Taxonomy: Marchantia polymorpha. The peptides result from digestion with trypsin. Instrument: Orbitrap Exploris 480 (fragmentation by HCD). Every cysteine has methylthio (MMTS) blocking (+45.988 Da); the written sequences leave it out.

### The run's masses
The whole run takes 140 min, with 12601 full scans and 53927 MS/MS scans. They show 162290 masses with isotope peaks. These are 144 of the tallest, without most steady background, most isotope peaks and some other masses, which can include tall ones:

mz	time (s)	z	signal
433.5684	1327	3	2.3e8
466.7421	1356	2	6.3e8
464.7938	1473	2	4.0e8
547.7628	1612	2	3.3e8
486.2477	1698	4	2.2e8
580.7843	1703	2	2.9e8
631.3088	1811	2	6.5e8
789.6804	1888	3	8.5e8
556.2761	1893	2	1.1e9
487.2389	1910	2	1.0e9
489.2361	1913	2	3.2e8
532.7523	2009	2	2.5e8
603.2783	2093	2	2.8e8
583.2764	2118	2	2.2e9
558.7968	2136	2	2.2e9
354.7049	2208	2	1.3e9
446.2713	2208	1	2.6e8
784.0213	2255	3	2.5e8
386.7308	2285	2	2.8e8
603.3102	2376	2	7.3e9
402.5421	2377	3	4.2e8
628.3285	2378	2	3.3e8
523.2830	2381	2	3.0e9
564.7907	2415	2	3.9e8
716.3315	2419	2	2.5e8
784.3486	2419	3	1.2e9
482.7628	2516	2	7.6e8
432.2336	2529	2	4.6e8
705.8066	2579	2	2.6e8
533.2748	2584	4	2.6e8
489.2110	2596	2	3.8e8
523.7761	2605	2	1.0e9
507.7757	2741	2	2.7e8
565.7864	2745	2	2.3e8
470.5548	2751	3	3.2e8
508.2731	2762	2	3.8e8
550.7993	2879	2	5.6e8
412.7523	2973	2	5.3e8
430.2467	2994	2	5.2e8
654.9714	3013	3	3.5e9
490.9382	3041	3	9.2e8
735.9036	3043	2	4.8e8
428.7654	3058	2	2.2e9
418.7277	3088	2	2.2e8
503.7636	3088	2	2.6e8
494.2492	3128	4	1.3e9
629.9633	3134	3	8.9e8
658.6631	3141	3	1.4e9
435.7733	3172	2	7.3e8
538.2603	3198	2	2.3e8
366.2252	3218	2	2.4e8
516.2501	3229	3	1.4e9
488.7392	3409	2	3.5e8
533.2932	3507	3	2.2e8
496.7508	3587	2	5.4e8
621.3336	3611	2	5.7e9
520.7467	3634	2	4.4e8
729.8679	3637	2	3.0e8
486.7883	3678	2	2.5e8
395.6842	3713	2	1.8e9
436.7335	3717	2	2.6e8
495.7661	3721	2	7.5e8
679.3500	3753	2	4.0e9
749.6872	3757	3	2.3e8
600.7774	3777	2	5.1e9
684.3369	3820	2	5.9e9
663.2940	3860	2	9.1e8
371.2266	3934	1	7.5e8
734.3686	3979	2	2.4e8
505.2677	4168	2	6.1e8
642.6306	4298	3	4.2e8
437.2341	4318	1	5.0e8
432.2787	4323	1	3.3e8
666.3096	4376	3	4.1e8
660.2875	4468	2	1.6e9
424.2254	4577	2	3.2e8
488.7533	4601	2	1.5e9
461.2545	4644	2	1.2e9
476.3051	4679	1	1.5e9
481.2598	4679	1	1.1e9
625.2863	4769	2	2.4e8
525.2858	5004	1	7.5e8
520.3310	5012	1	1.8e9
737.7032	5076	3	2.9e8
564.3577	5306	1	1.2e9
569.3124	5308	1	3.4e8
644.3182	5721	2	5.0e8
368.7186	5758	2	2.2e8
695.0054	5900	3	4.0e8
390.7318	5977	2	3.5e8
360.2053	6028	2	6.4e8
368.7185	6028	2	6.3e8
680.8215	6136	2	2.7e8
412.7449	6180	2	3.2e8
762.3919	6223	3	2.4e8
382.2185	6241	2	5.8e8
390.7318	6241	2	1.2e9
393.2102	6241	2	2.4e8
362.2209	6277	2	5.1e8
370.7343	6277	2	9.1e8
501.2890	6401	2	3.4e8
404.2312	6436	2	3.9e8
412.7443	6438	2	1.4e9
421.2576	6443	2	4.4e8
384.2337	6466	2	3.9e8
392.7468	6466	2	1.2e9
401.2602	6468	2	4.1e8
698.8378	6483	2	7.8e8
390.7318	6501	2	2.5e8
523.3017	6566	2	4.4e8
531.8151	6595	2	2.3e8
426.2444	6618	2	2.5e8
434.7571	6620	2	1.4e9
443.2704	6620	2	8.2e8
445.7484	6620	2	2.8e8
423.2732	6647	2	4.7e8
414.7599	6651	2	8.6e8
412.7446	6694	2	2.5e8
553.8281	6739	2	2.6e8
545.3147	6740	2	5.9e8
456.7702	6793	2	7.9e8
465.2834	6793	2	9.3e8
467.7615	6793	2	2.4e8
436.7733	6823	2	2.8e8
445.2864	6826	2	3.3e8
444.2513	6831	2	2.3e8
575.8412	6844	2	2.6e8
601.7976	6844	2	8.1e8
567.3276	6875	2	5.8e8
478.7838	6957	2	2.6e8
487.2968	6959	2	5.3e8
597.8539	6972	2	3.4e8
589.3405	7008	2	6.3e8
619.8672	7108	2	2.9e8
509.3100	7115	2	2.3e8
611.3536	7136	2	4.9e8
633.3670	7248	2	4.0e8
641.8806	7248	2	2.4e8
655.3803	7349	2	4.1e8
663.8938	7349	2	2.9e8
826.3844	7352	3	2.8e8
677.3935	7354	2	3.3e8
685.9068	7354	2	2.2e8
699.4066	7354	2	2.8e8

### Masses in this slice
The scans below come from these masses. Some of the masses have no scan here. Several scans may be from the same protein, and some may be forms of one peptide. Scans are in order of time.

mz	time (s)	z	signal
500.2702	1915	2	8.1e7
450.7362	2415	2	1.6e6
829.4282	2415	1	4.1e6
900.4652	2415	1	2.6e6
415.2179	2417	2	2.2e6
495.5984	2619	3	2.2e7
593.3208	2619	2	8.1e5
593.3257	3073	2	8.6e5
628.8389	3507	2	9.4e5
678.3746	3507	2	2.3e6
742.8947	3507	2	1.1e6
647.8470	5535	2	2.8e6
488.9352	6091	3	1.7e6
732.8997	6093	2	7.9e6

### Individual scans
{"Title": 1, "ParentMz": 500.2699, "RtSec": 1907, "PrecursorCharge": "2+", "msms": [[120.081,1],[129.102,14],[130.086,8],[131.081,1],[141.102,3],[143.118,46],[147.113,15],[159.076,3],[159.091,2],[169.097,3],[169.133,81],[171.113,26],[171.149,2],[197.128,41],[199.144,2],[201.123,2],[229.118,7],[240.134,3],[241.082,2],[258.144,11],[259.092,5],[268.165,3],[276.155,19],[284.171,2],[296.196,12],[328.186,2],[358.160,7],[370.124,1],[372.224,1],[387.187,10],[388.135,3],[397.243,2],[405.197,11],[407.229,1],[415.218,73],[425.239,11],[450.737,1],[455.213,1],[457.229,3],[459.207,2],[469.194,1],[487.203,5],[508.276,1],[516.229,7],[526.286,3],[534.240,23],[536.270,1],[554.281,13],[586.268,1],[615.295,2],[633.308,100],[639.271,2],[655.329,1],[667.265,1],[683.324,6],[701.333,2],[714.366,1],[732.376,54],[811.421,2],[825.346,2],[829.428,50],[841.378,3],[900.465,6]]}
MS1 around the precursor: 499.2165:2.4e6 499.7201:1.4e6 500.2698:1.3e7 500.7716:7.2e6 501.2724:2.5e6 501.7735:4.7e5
Peak labels:
* 147.113 = y1 +K
* 276.155 = y2 +E
* 405.197 = y3 +E
* 534.240 = y4 +E
* 633.308 = y5 +V
* 732.376 = y6 +V
* 829.428 = y7 +P
* 415.218 = y7^2
* 900.465 = y8 +A
* 450.737 = y8^2
* 171.113 = b2 +VA
* 268.165 = b3 +P
* 129.102 = y1-18
* 130.086 = y1-17
* 258.144 = y2-18
* 387.187 = y3-18
* 516.229 = y4-18
* 615.295 = y5-18
* 714.366 = y6-18
* 811.421 = y7-18
* 143.118 = a2
* 141.102 = internal AP-28
* 169.097 = internal AP
* 169.133 = internal PV-28
* 171.149 = internal VV-28
* 197.128 = internal PV
* 199.144 = internal VV
* 201.123 = internal VE-28
* 229.118 = internal VE
* 241.082 = internal EE-18
* 259.092 = internal EE
* 296.196 = internal PVV
* 328.186 = internal VVE
* 358.160 = internal VEE
* 370.124 = internal EEE-18
* 388.135 = internal EEE
* 425.239 = internal PVVE
* 457.229 = internal VVEE
* 487.203 = internal VEEE
* 554.281 = internal PVVEE
* 683.324 = internal PVVEEE
Sequence: VAPVVEEEK, very high, 99%
From: Biotin carboxyl carrier protein of acetyl-CoA carboxylase (AXG93_3932s1090, A0A176VKB0)

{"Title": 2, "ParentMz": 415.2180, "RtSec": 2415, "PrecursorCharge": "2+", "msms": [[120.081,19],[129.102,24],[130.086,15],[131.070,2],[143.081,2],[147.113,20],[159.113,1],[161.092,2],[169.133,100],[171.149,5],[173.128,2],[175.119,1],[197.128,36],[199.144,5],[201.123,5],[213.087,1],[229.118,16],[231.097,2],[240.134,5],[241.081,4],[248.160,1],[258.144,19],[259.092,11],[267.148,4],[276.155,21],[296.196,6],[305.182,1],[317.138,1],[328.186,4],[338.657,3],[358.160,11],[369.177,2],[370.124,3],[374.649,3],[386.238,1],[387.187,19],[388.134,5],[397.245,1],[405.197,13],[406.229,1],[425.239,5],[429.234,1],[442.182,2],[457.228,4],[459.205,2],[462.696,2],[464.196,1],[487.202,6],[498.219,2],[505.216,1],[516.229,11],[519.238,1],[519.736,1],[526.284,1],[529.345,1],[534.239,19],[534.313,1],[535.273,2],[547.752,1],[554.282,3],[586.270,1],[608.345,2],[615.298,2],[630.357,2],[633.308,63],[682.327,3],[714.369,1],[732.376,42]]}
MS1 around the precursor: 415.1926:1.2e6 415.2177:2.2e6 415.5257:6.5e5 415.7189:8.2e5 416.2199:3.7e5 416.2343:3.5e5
Relative to scan 1, this peptide measures about 170.10 Da lighter. Shared peaks include scan 1's y1, y2, y3, y4, y5 and y6.
Peak labels:
* 147.113 = y1 +K
* 276.155 = y2 +E
* 405.197 = y3 +E
* 534.239 = y4 +E
* 633.308 = y5 +V
* 732.376 = y6 +V
* 197.128 = b2 +PV
* 296.196 = b3 +V
* 425.239 = b4 +E
* 554.282 = b5 +E
* 129.102 = y1-18
* 130.086 = y1-17
* 258.144 = y2-18
* 387.187 = y3-18
* 516.229 = y4-18
* 615.298 = y5-18
* 714.369 = y6-18
* 169.133 = a2
* 397.245 = a4
* 526.284 = a5
* 171.149 = internal VV-28
* 199.144 = internal VV
* 201.123 = internal VE-28
* 229.118 = internal VE
* 231.097 = internal EE-28
* 241.081 = internal EE-18
* 259.092 = internal EE
* 328.186 = internal VVE
* 358.160 = internal VEE
* 370.124 = internal EEE-18
* 388.134 = internal EEE
* 457.228 = internal VVEE
* 487.202 = internal VEEE
Sequence: PVVEEEK, very high, 99%
From: Biotin carboxyl carrier protein of acetyl-CoA carboxylase (AXG93_3932s1090, A0A176VKB0)

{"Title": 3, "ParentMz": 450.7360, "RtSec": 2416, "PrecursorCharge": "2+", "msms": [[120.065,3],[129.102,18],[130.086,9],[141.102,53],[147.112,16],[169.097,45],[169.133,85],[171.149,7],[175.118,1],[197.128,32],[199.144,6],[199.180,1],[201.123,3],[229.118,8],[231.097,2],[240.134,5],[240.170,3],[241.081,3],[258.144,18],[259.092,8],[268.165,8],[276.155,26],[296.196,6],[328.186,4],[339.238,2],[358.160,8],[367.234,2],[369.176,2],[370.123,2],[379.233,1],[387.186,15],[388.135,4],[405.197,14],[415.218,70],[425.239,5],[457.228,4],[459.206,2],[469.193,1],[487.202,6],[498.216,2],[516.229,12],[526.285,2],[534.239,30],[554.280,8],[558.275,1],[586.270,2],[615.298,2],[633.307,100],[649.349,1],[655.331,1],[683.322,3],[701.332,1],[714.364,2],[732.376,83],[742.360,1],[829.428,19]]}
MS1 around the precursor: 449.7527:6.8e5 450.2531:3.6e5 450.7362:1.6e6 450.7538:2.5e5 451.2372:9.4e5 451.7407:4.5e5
Relative to scan 2, this peptide measures about 71.04 Da heavier. Shared peaks include that scan's y1, y2, y3, y4, y5 and y6. Moved by the same mass: that scan's b2 to 268.165 (b3 here), b3 to 367.234 (b4 here).
Peak labels:
* 147.112 = y1 +K
* 276.155 = y2 +E
* 405.197 = y3 +E
* 534.239 = y4 +E
* 633.307 = y5 +V
* 732.376 = y6 +V
* 829.428 = y7 +P
* 415.218 = y7^2
* 169.097 = b2 +AP
* 268.165 = b3 +V
* 367.234 = b4 +V
* 129.102 = y1-18
* 130.086 = y1-17
* 258.144 = y2-18
* 387.186 = y3-18
* 516.229 = y4-18
* 615.298 = y5-18
* 714.364 = y6-18
* 141.102 = a2
* 240.170 = a3
* 339.238 = a4
* 169.133 = internal PV-28
* 171.149 = internal VV-28
* 197.128 = internal PV
* 199.144 = internal VV
* 201.123 = internal VE-28
* 229.118 = internal VE
* 231.097 = internal EE-28
* 241.081 = internal EE-18
* 259.092 = internal EE
* 296.196 = internal PVV
* 328.186 = internal VVE
* 358.160 = internal VEE
* 370.123 = internal EEE-18
* 388.135 = internal EEE
* 425.239 = internal PVVE
* 457.228 = internal VVEE
* 487.202 = internal VEEE
* 554.280 = internal PVVEE
* 683.322 = internal PVVEEE
Sequence: APVVEEEK, very high, 99%
From: Biotin carboxyl carrier protein of acetyl-CoA carboxylase (AXG93_3932s1090, A0A176VKB0)

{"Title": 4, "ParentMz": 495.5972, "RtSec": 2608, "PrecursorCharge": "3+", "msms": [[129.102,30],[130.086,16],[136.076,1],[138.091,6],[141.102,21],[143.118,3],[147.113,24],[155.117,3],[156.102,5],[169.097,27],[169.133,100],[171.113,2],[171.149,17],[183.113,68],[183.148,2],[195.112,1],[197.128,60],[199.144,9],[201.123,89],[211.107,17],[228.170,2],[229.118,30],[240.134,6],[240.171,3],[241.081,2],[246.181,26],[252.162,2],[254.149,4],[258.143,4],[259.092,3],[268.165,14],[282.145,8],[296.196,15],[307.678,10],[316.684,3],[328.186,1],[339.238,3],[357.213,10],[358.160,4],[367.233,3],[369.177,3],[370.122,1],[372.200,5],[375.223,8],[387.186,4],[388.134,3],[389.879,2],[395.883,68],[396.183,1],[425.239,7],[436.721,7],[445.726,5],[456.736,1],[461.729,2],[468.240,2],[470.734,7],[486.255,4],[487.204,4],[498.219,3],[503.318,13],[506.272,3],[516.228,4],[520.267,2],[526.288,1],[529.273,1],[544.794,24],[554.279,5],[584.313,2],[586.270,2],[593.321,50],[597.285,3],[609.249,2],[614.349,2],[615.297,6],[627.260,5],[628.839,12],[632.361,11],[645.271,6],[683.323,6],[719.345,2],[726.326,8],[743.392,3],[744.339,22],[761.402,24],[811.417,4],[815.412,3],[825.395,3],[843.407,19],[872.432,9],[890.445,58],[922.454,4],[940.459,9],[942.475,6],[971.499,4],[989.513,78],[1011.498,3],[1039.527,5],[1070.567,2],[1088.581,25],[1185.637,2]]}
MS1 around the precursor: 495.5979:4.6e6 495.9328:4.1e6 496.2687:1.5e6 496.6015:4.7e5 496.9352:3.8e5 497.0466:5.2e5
Against scan 1, this peptide measures about 485.24 Da heavier. Recurring here: that scan's y1. Moved by the same mass: that scan's y2 to 761.402 (y6 here), y3 to 890.445 (y7 here).
Peak labels:
* 147.113 = y1 +K
* 246.181 = y2 +V
* 375.223 = y3 +E
* 503.318 = y4 +K
* 252.162 = y4^2
* 632.361 = y5 +E
* 316.684 = y5^2
* 761.402 = y6 +E
* 890.445 = y7 +E
* 445.726 = y7^2
* 989.513 = y8 +V
* 1088.581 = y9 +V
* 544.794 = y9^2
* 1185.637 = y10 +P
* 593.321 = y10^2
* 395.883 = y10^3
* 628.839 = y11^2 +A
* 229.118 = b2 +EV
* 129.102 = y1-18
* 130.086 = y1-17
* 228.170 = y2-18
* 357.213 = y3-18
* 614.349 = y5-18
* 307.678 = y5-18^2
* 743.392 = y6-18
* 372.200 = y6-18^2
* 872.432 = y7-18
* 436.721 = y7-18^2
* 971.499 = y8-18
* 486.255 = y8-18^2
* 1070.567 = y9-18
* 584.313 = y10-18^2
* 211.107 = b2-18
* 282.145 = b3-18
* 201.123 = a2
* 141.102 = internal AP-28
* 143.118 = internal VA-28
* 169.097 = internal AP
* 169.133 = internal PV-28
* 171.113 = internal VA
* 171.149 = internal VV-28
* 197.128 = internal PV
* 199.144 = internal VV
* 240.134 = internal EK-18
* 241.081 = internal EE-18
* 258.143 = internal EK
* 259.092 = internal EE
* 268.165 = internal VAP
* 296.196 = internal PVV
* 328.186 = internal VVE
* 358.160 = internal VEE
* 367.233 = internal VAPV
* 369.177 = internal EEK-18
* 370.122 = internal EEE-18
* 387.186 = internal EEK
* 388.134 = internal EEE
* 425.239 = internal PVVE
* 487.204 = internal VEEE
* 516.228 = internal EEEK
* 554.279 = internal PVVEE
* 683.323 = internal PVVEEE
Sequence: EVAPVVEEEKEVK, very high, 99%
From: Biotin carboxyl carrier protein of acetyl-CoA carboxylase (AXG93_3932s1090, A0A176VKB0)

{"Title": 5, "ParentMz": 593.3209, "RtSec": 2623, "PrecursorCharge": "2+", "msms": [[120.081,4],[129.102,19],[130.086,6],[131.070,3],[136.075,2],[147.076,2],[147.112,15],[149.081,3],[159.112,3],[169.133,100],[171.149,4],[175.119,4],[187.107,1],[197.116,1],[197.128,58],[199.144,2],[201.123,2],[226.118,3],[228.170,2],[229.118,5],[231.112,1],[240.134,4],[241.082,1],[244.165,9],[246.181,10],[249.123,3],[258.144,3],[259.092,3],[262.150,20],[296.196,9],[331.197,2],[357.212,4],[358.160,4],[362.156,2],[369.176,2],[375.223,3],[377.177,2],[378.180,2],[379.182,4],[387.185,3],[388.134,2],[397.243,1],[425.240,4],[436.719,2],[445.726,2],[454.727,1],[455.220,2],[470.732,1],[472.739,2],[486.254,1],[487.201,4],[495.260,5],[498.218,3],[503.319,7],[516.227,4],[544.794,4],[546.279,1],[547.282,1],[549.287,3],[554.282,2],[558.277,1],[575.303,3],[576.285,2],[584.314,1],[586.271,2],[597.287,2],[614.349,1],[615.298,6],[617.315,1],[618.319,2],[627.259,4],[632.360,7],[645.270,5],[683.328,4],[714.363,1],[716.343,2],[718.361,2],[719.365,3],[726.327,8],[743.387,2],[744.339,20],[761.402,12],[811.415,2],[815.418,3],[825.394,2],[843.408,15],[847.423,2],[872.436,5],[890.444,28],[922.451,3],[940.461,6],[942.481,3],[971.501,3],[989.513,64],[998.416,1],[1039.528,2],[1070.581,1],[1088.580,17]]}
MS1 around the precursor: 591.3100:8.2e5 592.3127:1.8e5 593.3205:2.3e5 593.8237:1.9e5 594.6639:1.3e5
Compared with scan 4, the neutral mass is about 299.14 Da lighter. The two peak together, so the shorter may have broken off the longer in the ion source. Shared peaks include that scan's y4, y5, y6, y7, y7^2, y8, y9 and y9^2.
Peak labels:
* 147.112 = y1 +K
* 246.181 = y2 +V
* 375.223 = y3 +E
* 503.319 = y4 +K
* 632.360 = y5 +E
* 761.402 = y6 +E
* 890.444 = y7 +E
* 445.726 = y7^2
* 989.513 = y8 +V
* 495.260 = y8^2
* 1088.580 = y9 +V
* 544.794 = y9^2
* 197.128 = b2 +PV
* 296.196 = b3 +V
* 425.240 = b4 +E
* 554.282 = b5 +E
* 683.328 = b6 +E
* 811.415 = b7 +K
* 940.461 = b8 +E
* 470.732 = b8^2
* 1039.528 = b9 +V
* 129.102 = y1-18
* 130.086 = y1-17
* 228.170 = y2-18
* 357.212 = y3-18
* 614.349 = y5-18
* 743.387 = y6-18
* 872.436 = y7-18
* 436.719 = y7-18^2
* 971.501 = y8-18
* 486.254 = y8-18^2
* 922.451 = b8-18
* 169.133 = a2
* 397.243 = a4
* 584.314 = prec-18^2
* 171.149 = internal VV-28
* 199.144 = internal VV
* 201.123 = internal VE-28
* 229.118 = internal VE
* 240.134 = internal EK-18
* 241.082 = internal EE-18
* 258.144 = internal EK
* 259.092 = internal EE
* 358.160 = internal VEE
* 369.176 = internal EEK-18
* 387.185 = internal EEK
* 388.134 = internal EEE
* 487.201 = internal VEEE
* 516.227 = internal EEEK
Sequence: PVVEEEKEVK, very high, 99%
From: Biotin carboxyl carrier protein of acetyl-CoA carboxylase (AXG93_3932s1090, A0A176VKB0)

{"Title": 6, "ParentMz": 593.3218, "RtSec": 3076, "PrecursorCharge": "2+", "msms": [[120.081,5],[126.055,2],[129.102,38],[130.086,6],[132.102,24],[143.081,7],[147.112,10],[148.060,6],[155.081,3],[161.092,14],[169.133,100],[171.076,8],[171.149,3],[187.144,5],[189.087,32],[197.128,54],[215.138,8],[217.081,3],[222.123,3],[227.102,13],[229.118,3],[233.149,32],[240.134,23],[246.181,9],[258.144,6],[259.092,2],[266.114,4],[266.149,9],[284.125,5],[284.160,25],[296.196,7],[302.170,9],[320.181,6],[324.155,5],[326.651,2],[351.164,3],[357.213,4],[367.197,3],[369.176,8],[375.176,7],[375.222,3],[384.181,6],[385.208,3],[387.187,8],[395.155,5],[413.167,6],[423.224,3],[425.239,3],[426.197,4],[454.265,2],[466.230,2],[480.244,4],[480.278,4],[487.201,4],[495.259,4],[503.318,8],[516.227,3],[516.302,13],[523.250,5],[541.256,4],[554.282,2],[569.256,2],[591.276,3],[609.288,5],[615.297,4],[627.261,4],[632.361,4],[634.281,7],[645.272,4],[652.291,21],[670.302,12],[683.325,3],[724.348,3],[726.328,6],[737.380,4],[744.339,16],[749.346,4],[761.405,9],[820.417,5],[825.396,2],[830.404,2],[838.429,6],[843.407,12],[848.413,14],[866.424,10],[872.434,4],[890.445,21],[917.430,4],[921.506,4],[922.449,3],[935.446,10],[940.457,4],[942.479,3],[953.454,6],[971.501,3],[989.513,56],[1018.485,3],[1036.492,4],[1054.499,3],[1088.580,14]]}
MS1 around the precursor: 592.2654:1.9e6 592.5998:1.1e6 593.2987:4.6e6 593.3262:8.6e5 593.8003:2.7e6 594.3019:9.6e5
The same precursor as scan 5, but 8 min later. The peaks in common include that scan's y3, y4, y5, y6, y7, y8, y8^2 and y9.
Peak labels:
* 147.112 = y1 +K
* 246.181 = y2 +V
* 375.222 = y3 +E
* 503.318 = y4 +K
* 632.361 = y5 +E
* 761.405 = y6 +E
* 890.445 = y7 +E
* 989.513 = y8 +V
* 495.259 = y8^2
* 1088.580 = y9 +V
* 197.128 = b2 +PV
* 296.196 = b3 +V
* 425.239 = b4 +E
* 554.282 = b5 +E
* 683.325 = b6 +E
* 940.457 = b8 +KE
* 129.102 = y1-18
* 130.086 = y1-17
* 357.213 = y3-18
* 872.434 = y7-18
* 971.501 = y8-18
* 922.449 = b8-18
* 169.133 = a2
* 369.176 = internal EEK-18
* 387.187 = internal EEK
* 487.201 = internal VEEE
* 516.227 = internal EEEK
Sequence: PVVEEEKEVK, very high, 99%
From: Biotin carboxyl carrier protein of acetyl-CoA carboxylase (AXG93_3932s1090, A0A176VKB0)

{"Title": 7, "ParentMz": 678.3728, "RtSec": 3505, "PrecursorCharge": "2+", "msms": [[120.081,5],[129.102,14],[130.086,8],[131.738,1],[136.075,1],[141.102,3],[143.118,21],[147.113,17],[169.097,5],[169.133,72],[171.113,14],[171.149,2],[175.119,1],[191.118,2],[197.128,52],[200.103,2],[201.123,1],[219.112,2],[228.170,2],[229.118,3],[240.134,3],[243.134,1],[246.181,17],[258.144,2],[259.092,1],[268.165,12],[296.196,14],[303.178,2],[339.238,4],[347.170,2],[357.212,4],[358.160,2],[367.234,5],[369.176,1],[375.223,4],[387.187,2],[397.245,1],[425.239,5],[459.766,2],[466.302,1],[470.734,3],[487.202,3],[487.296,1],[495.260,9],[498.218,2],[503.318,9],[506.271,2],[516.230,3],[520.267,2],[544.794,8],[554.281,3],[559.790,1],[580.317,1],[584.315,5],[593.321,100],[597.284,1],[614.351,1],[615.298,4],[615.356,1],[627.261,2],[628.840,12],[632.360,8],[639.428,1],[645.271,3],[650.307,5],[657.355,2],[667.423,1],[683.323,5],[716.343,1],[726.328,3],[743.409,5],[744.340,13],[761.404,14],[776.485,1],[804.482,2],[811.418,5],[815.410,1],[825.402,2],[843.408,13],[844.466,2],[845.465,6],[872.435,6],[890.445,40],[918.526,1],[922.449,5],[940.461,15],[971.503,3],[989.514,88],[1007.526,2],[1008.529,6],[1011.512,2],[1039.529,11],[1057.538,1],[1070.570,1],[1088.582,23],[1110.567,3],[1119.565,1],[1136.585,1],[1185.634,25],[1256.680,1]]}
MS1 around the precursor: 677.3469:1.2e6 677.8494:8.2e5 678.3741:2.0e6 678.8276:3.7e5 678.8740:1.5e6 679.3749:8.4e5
Against scan 4, the neutral mass is about 129.04 Da lighter. Recurring here: that scan's y6, y7, y8, y9, y9^2, y10, y10^2 and y11^2.
Peak labels:
* 147.113 = y1 +K
* 246.181 = y2 +V
* 375.223 = y3 +E
* 503.318 = y4 +K
* 632.360 = y5 +E
* 761.404 = y6 +E
* 890.445 = y7 +E
* 989.514 = y8 +V
* 495.260 = y8^2
* 1088.582 = y9 +V
* 544.794 = y9^2
* 1185.634 = y10 +P
* 593.321 = y10^2
* 1256.680 = y11 +A
* 628.840 = y11^2
* 171.113 = b2 +VA
* 268.165 = b3 +P
* 367.234 = b4 +V
* 466.302 = b5 +V
* 1110.567 = b10
* 129.102 = y1-18
* 130.086 = y1-17
* 228.170 = y2-18
* 357.212 = y3-18
* 614.351 = y5-18
* 872.435 = y7-18
* 971.503 = y8-18
* 1070.570 = y9-18
* 584.315 = y10-18^2
* 143.118 = a2
* 339.238 = a4
* 141.102 = internal AP-28
* 169.097 = internal AP
* 169.133 = internal PV-28
* 197.128 = internal PV
* 201.123 = internal VE-28
* 229.118 = internal VE
* 240.134 = internal EK-18
* 258.144 = internal EK
* 259.092 = internal EE
* 296.196 = internal PVV
* 358.160 = internal VEE
* 369.176 = internal EEK-18
* 387.187 = internal EEK
* 425.239 = internal PVVE
* 487.202 = internal VEEE
* 516.230 = internal EEEK
* 554.281 = internal PVVEE
* 683.323 = internal PVVEEE
Sequence: VAPVVEEEKEVK, very high, 99%
From: Biotin carboxyl carrier protein of acetyl-CoA carboxylase (AXG93_3932s1090, A0A176VKB0)

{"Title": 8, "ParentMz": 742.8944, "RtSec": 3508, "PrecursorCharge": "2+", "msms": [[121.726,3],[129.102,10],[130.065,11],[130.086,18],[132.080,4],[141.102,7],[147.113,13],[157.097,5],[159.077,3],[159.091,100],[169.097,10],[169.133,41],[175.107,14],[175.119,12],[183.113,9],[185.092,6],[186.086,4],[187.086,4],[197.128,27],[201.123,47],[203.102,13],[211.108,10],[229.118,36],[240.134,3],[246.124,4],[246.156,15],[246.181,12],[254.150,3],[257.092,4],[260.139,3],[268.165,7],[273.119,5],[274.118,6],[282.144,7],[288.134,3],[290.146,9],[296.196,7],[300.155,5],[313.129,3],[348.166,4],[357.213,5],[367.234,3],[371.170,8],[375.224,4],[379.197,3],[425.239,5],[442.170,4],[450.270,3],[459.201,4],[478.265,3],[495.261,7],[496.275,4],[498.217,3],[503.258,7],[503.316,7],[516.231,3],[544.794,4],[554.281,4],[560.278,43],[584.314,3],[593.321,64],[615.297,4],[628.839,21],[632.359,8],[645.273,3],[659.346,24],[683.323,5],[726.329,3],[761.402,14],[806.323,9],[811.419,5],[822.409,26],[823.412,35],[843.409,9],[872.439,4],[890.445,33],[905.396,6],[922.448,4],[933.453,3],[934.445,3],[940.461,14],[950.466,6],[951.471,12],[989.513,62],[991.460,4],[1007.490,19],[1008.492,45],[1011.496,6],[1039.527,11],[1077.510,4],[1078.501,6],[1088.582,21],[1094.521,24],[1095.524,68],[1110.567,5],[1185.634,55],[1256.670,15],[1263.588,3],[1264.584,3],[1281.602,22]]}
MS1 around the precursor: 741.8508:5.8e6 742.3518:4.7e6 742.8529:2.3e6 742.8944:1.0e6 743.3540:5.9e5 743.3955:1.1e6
The same neutral mass as scan 4, at another charge, but 15 min later. The peaks in common include scan 4's y6, y7, y8, y9, y9^2, y10, y10^2 and y11^2.
Peak labels:
* 147.113 = y1 +K
* 246.181 = y2 +V
* 375.224 = y3 +E
* 503.316 = y4 +K
* 632.359 = y5 +E
* 761.402 = y6 +E
* 890.445 = y7 +E
* 989.513 = y8 +V
* 495.261 = y8^2
* 1088.582 = y9 +V
* 544.794 = y9^2
* 1185.634 = y10 +P
* 593.321 = y10^2
* 1256.670 = y11 +A
* 628.839 = y11^2
* 229.118 = b2 +EV
* 300.155 = b3 +A
* 496.275 = b5 +PV
* 1110.567 = b10
* 129.102 = y1-18
* 130.086 = y1-17
* 357.213 = y3-18
* 872.439 = y7-18
* 584.314 = y10-18^2
* 211.108 = b2-18
* 282.144 = b3-18
* 379.197 = b4-18
* 478.265 = b5-18
* 201.123 = a2
* 268.165 = internal VAP
* 296.196 = internal PVV
* 367.234 = internal VAPV
* 425.239 = internal PVVE
* 516.231 = internal EEEK
* 554.281 = internal PVVEE
* 683.323 = internal PVVEEE
Sequence: EVAPVVEEEKEVK, very high, 99%
From: Biotin carboxyl carrier protein of acetyl-CoA carboxylase (AXG93_3932s1090, A0A176VKB0)

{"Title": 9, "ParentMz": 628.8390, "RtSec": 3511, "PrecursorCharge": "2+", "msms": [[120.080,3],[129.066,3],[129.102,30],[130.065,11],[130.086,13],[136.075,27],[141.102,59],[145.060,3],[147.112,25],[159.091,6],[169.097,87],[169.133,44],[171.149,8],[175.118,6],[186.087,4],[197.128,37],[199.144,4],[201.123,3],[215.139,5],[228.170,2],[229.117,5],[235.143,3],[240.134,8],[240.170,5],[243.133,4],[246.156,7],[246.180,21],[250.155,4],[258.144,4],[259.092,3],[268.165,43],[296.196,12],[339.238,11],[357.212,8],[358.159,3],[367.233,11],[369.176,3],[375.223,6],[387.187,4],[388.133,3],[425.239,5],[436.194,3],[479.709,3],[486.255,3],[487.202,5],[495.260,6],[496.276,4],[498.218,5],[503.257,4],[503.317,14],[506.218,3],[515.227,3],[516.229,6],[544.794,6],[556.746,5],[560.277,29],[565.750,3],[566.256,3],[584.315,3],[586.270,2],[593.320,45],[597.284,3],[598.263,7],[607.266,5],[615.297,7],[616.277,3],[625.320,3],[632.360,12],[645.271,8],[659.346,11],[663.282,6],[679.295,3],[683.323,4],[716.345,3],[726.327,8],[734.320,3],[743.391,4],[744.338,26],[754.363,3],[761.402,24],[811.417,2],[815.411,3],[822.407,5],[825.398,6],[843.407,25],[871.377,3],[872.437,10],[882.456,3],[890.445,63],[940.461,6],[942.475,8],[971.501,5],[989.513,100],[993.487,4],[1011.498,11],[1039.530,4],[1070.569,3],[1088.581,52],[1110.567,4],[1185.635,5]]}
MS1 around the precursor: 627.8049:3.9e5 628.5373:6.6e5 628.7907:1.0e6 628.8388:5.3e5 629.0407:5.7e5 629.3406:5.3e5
Against scan 6, this peptide measures about 71.03 Da heavier. Shared peaks include scan 6's y3, y4, y5, y6, y7, y8, y8^2 and y9. Moved by the same mass: that scan's b2 to 268.165 (b3 here), b3 to 367.233 (b4 here), b4 to 496.276 (b5 here), b5 to 625.320 (b6 here), b6 to 754.363 (b7 here).
Peak labels:
* 147.112 = y1 +K
* 246.180 = y2 +V
* 375.223 = y3 +E
* 503.317 = y4 +K
* 632.360 = y5 +E
* 761.402 = y6 +E
* 890.445 = y7 +E
* 989.513 = y8 +V
* 495.260 = y8^2
* 1088.581 = y9 +V
* 544.794 = y9^2
* 1185.635 = y10 +P
* 593.320 = y10^2
* 169.097 = b2 +AP
* 268.165 = b3 +V
* 367.233 = b4 +V
* 496.276 = b5 +E
* 625.320 = b6 +E
* 754.363 = b7 +E
* 882.456 = b8 +K
* 1011.498 = b9 +E
* 1110.567 = b10 +V
* 129.102 = y1-18
* 130.086 = y1-17
* 228.170 = y2-18
* 357.212 = y3-18
* 743.391 = y6-18
* 872.437 = y7-18
* 971.501 = y8-18
* 486.255 = y8-18^2
* 1070.569 = y9-18
* 584.315 = y10-18^2
* 250.155 = b3-18
* 993.487 = b9-18
* 141.102 = a2
* 240.170 = a3
* 339.238 = a4
* 169.133 = internal PV-28
* 171.149 = internal VV-28
* 197.128 = internal PV
* 199.144 = internal VV
* 201.123 = internal VE-28
* 229.117 = internal VE
* 240.134 = internal EK-18
* 258.144 = internal EK
* 259.092 = internal EE
* 296.196 = internal PVV
* 358.159 = internal VEE
* 369.176 = internal EEK-18
* 387.187 = internal EEK
* 388.133 = internal EEE
* 425.239 = internal PVVE
* 487.202 = internal VEEE
* 516.229 = internal EEEK
* 683.323 = internal PVVEEE
Sequence: APVVEEEKEVK, very high, 99%
From: Biotin carboxyl carrier protein of acetyl-CoA carboxylase (AXG93_3932s1090, A0A176VKB0)

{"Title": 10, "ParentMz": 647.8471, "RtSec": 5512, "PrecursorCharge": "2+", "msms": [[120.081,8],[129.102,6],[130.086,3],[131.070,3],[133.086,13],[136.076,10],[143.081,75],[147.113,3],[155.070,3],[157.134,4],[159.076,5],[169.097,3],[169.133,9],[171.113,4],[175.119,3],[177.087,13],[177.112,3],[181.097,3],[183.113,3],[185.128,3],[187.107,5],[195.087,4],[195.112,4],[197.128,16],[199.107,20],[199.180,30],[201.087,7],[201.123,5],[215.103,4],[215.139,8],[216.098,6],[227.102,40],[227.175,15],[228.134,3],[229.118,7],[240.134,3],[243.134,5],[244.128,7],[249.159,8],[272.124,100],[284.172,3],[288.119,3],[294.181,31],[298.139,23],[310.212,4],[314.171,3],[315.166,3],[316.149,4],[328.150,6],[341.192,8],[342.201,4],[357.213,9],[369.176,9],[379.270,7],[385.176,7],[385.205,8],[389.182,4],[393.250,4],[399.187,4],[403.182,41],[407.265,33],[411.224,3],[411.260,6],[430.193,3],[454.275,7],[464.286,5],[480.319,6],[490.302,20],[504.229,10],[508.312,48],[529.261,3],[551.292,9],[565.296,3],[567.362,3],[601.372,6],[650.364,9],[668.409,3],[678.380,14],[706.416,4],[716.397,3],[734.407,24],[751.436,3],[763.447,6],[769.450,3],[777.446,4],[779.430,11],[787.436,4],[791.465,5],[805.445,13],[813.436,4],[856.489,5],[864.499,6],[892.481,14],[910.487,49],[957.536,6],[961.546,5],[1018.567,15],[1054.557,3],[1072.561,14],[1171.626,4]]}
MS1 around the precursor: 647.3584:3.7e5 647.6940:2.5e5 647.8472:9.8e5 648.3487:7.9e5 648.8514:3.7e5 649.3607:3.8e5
Peak labels:
* 177.087 = y2 +AS
* 403.182 = y4 +PE
* 504.229 = y5 +T
* 813.436 = y8 +PVL
* 910.487 = y9 +P
* 143.081 = b2 +AA
* 272.124 = b3 +E
* 385.205 = b4 +I
* 678.380 = b7 +PPV
* 791.465 = b8 +L
* 159.076 = y2-18
* 288.119 = y3-18
* 892.481 = y9-18
* 1171.626 = b12-18
* 244.128 = a3
* 357.213 = a4
* 294.181 = internal PPV
* 298.139 = internal PEA
* 310.212 = internal PVL
* 314.171 = internal AEI
* 328.150 = internal TPE
* 399.187 = internal TPEA
* 407.265 = internal IPPV
* 411.224 = internal AEIP
* 411.260 = internal PVLT
* 508.312 = internal PPVLT
Sequence: AAEIPPVLTPEAS, very high, 99%
From: Biotin carboxyl carrier protein of acetyl-CoA carboxylase (AXG93_3932s1090, A0A176VKB0)

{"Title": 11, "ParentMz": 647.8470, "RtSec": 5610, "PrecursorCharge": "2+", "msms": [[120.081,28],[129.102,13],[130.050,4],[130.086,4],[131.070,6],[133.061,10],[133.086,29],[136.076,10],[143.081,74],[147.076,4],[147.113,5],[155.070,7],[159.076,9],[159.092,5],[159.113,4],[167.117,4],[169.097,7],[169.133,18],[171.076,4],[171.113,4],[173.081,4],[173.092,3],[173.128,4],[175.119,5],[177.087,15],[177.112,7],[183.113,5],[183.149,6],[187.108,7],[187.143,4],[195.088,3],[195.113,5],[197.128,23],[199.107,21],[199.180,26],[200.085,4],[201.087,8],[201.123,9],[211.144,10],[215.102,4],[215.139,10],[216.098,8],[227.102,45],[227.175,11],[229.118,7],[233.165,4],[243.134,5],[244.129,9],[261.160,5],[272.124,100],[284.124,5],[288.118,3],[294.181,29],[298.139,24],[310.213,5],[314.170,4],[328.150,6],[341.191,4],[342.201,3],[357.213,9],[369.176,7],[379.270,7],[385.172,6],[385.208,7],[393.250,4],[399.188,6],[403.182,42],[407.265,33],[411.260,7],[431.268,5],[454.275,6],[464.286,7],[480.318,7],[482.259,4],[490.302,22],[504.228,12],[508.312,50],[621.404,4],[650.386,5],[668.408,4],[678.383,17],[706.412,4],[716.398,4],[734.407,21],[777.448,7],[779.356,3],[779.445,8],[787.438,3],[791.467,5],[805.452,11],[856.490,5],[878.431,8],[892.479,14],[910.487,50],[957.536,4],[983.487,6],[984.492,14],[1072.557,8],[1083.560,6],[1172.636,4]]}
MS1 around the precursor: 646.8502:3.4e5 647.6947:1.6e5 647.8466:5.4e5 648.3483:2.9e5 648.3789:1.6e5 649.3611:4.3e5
The same precursor as scan 10, but 2 min later. The peaks in common include that scan's b3, b4, b7, b8, y2, y4, y5 and y9.
Peak labels:
* 177.087 = y2 +AS
* 403.182 = y4 +PE
* 504.228 = y5 +T
* 910.487 = y9
* 143.081 = b2 +AA
* 272.124 = b3 +E
* 385.208 = b4 +I
* 482.259 = b5 +P
* 678.383 = b7 +PV
* 791.467 = b8 +L
* 159.076 = y2-18
* 288.118 = y3-18
* 385.172 = y4-18
* 892.479 = y9-18
* 244.129 = a3
* 357.213 = a4
* 650.386 = a7
* 294.181 = internal PPV
* 298.139 = internal PEA
* 310.213 = internal PVL
* 314.170 = internal AEI
* 328.150 = internal TPE
* 399.188 = internal TPEA
* 407.265 = internal IPPV
* 411.260 = internal PVLT
* 508.312 = internal PPVLT
Sequence: AAEIPPVLTPEAS, very high, 99%
From: Biotin carboxyl carrier protein of acetyl-CoA carboxylase (AXG93_3932s1090, A0A176VKB0)

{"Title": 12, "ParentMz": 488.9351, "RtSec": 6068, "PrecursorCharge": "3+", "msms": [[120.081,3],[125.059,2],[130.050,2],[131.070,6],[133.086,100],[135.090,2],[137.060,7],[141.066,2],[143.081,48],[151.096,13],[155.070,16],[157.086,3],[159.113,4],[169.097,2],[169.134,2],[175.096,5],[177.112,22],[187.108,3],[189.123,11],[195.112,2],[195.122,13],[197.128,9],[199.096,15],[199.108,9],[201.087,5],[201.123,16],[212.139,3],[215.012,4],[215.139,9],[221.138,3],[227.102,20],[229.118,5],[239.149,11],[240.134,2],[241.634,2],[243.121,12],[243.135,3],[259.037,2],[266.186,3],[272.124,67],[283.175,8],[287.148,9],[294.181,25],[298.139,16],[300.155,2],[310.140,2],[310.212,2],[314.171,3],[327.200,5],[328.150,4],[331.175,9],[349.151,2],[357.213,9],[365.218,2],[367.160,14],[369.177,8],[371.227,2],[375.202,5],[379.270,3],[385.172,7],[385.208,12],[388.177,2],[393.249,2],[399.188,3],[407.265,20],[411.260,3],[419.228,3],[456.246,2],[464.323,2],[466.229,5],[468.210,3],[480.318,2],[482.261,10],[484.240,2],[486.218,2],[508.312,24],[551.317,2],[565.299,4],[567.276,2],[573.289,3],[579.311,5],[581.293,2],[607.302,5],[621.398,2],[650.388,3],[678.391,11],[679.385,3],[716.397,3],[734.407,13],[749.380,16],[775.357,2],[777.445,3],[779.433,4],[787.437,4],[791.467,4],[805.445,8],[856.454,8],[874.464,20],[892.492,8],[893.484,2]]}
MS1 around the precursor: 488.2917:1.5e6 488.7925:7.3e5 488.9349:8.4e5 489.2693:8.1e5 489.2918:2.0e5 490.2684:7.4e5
Compared with scan 10, the neutral mass is about 170.10 Da heavier. Recurring here: that scan's b2, b3, b4 and b8. Moved by the same mass: scan 10's y4 to 573.289 (y6 here).
Peak labels:
* 189.123 = y2 +VA
* 573.289 = y6
* 143.081 = b2 +AA
* 272.124 = b3 +E
* 385.208 = b4 +I
* 482.261 = b5 +P
* 579.311 = b6 +P
* 791.467 = b8 +VL
* 357.213 = a4
* 551.317 = a6
* 294.181 = internal PPV
* 298.139 = internal PEA
* 310.140 = internal TPE-18
* 310.212 = internal PVL
* 314.171 = internal AEI
* 328.150 = internal TPE
* 385.172 = internal PEAS
* 399.188 = internal TPEA
* 407.265 = internal IPPV
* 411.260 = internal PVLT
* 484.240 = internal PEASV
* 508.312 = internal PPVLT
Sequence: AAEIPPVLTPEASVA, very high, 99%
From: Biotin carboxyl carrier protein of acetyl-CoA carboxylase (AXG93_3932s1090, A0A176VKB0)

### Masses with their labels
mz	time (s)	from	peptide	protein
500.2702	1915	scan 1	VAPVVEEEK	Biotin carboxyl carrier protein of acetyl-CoA carboxylase (A0A176VKB0)
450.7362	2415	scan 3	APVVEEEK	Biotin carboxyl carrier protein of acetyl-CoA carboxylase (A0A176VKB0)
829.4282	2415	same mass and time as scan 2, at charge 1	PVVEEEK	Biotin carboxyl carrier protein of acetyl-CoA carboxylase (A0A176VKB0)
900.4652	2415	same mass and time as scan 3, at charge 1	APVVEEEK	Biotin carboxyl carrier protein of acetyl-CoA carboxylase (A0A176VKB0)
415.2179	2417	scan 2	PVVEEEK	Biotin carboxyl carrier protein of acetyl-CoA carboxylase (A0A176VKB0)
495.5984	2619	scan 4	EVAPVVEEEKEVK	Biotin carboxyl carrier protein of acetyl-CoA carboxylase (A0A176VKB0)
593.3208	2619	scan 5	PVVEEEKEVK	Biotin carboxyl carrier protein of acetyl-CoA carboxylase (A0A176VKB0)
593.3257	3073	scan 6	PVVEEEKEVK	Biotin carboxyl carrier protein of acetyl-CoA carboxylase (A0A176VKB0)
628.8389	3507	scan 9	APVVEEEKEVK	Biotin carboxyl carrier protein of acetyl-CoA carboxylase (A0A176VKB0)
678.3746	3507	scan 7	VAPVVEEEKEVK	Biotin carboxyl carrier protein of acetyl-CoA carboxylase (A0A176VKB0)
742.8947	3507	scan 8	EVAPVVEEEKEVK	Biotin carboxyl carrier protein of acetyl-CoA carboxylase (A0A176VKB0)
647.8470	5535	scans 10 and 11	AAEIPPVLTPEAS	Biotin carboxyl carrier protein of acetyl-CoA carboxylase (A0A176VKB0)
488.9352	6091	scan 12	AAEIPPVLTPEASVA	Biotin carboxyl carrier protein of acetyl-CoA carboxylase (A0A176VKB0)
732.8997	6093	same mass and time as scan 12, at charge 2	AAEIPPVLTPEASVA	Biotin carboxyl carrier protein of acetyl-CoA carboxylase (A0A176VKB0)

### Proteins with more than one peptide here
- Scans 1, 2, 3, 4, 5, 6, 7, 8, 9, 10, 11 and 12: 9 peptides of Biotin carboxyl carrier protein of acetyl-CoA carboxylase (AXG93_3932s1090, A0A176VKB0). These scans cover residues 73-100 of its 275 residues.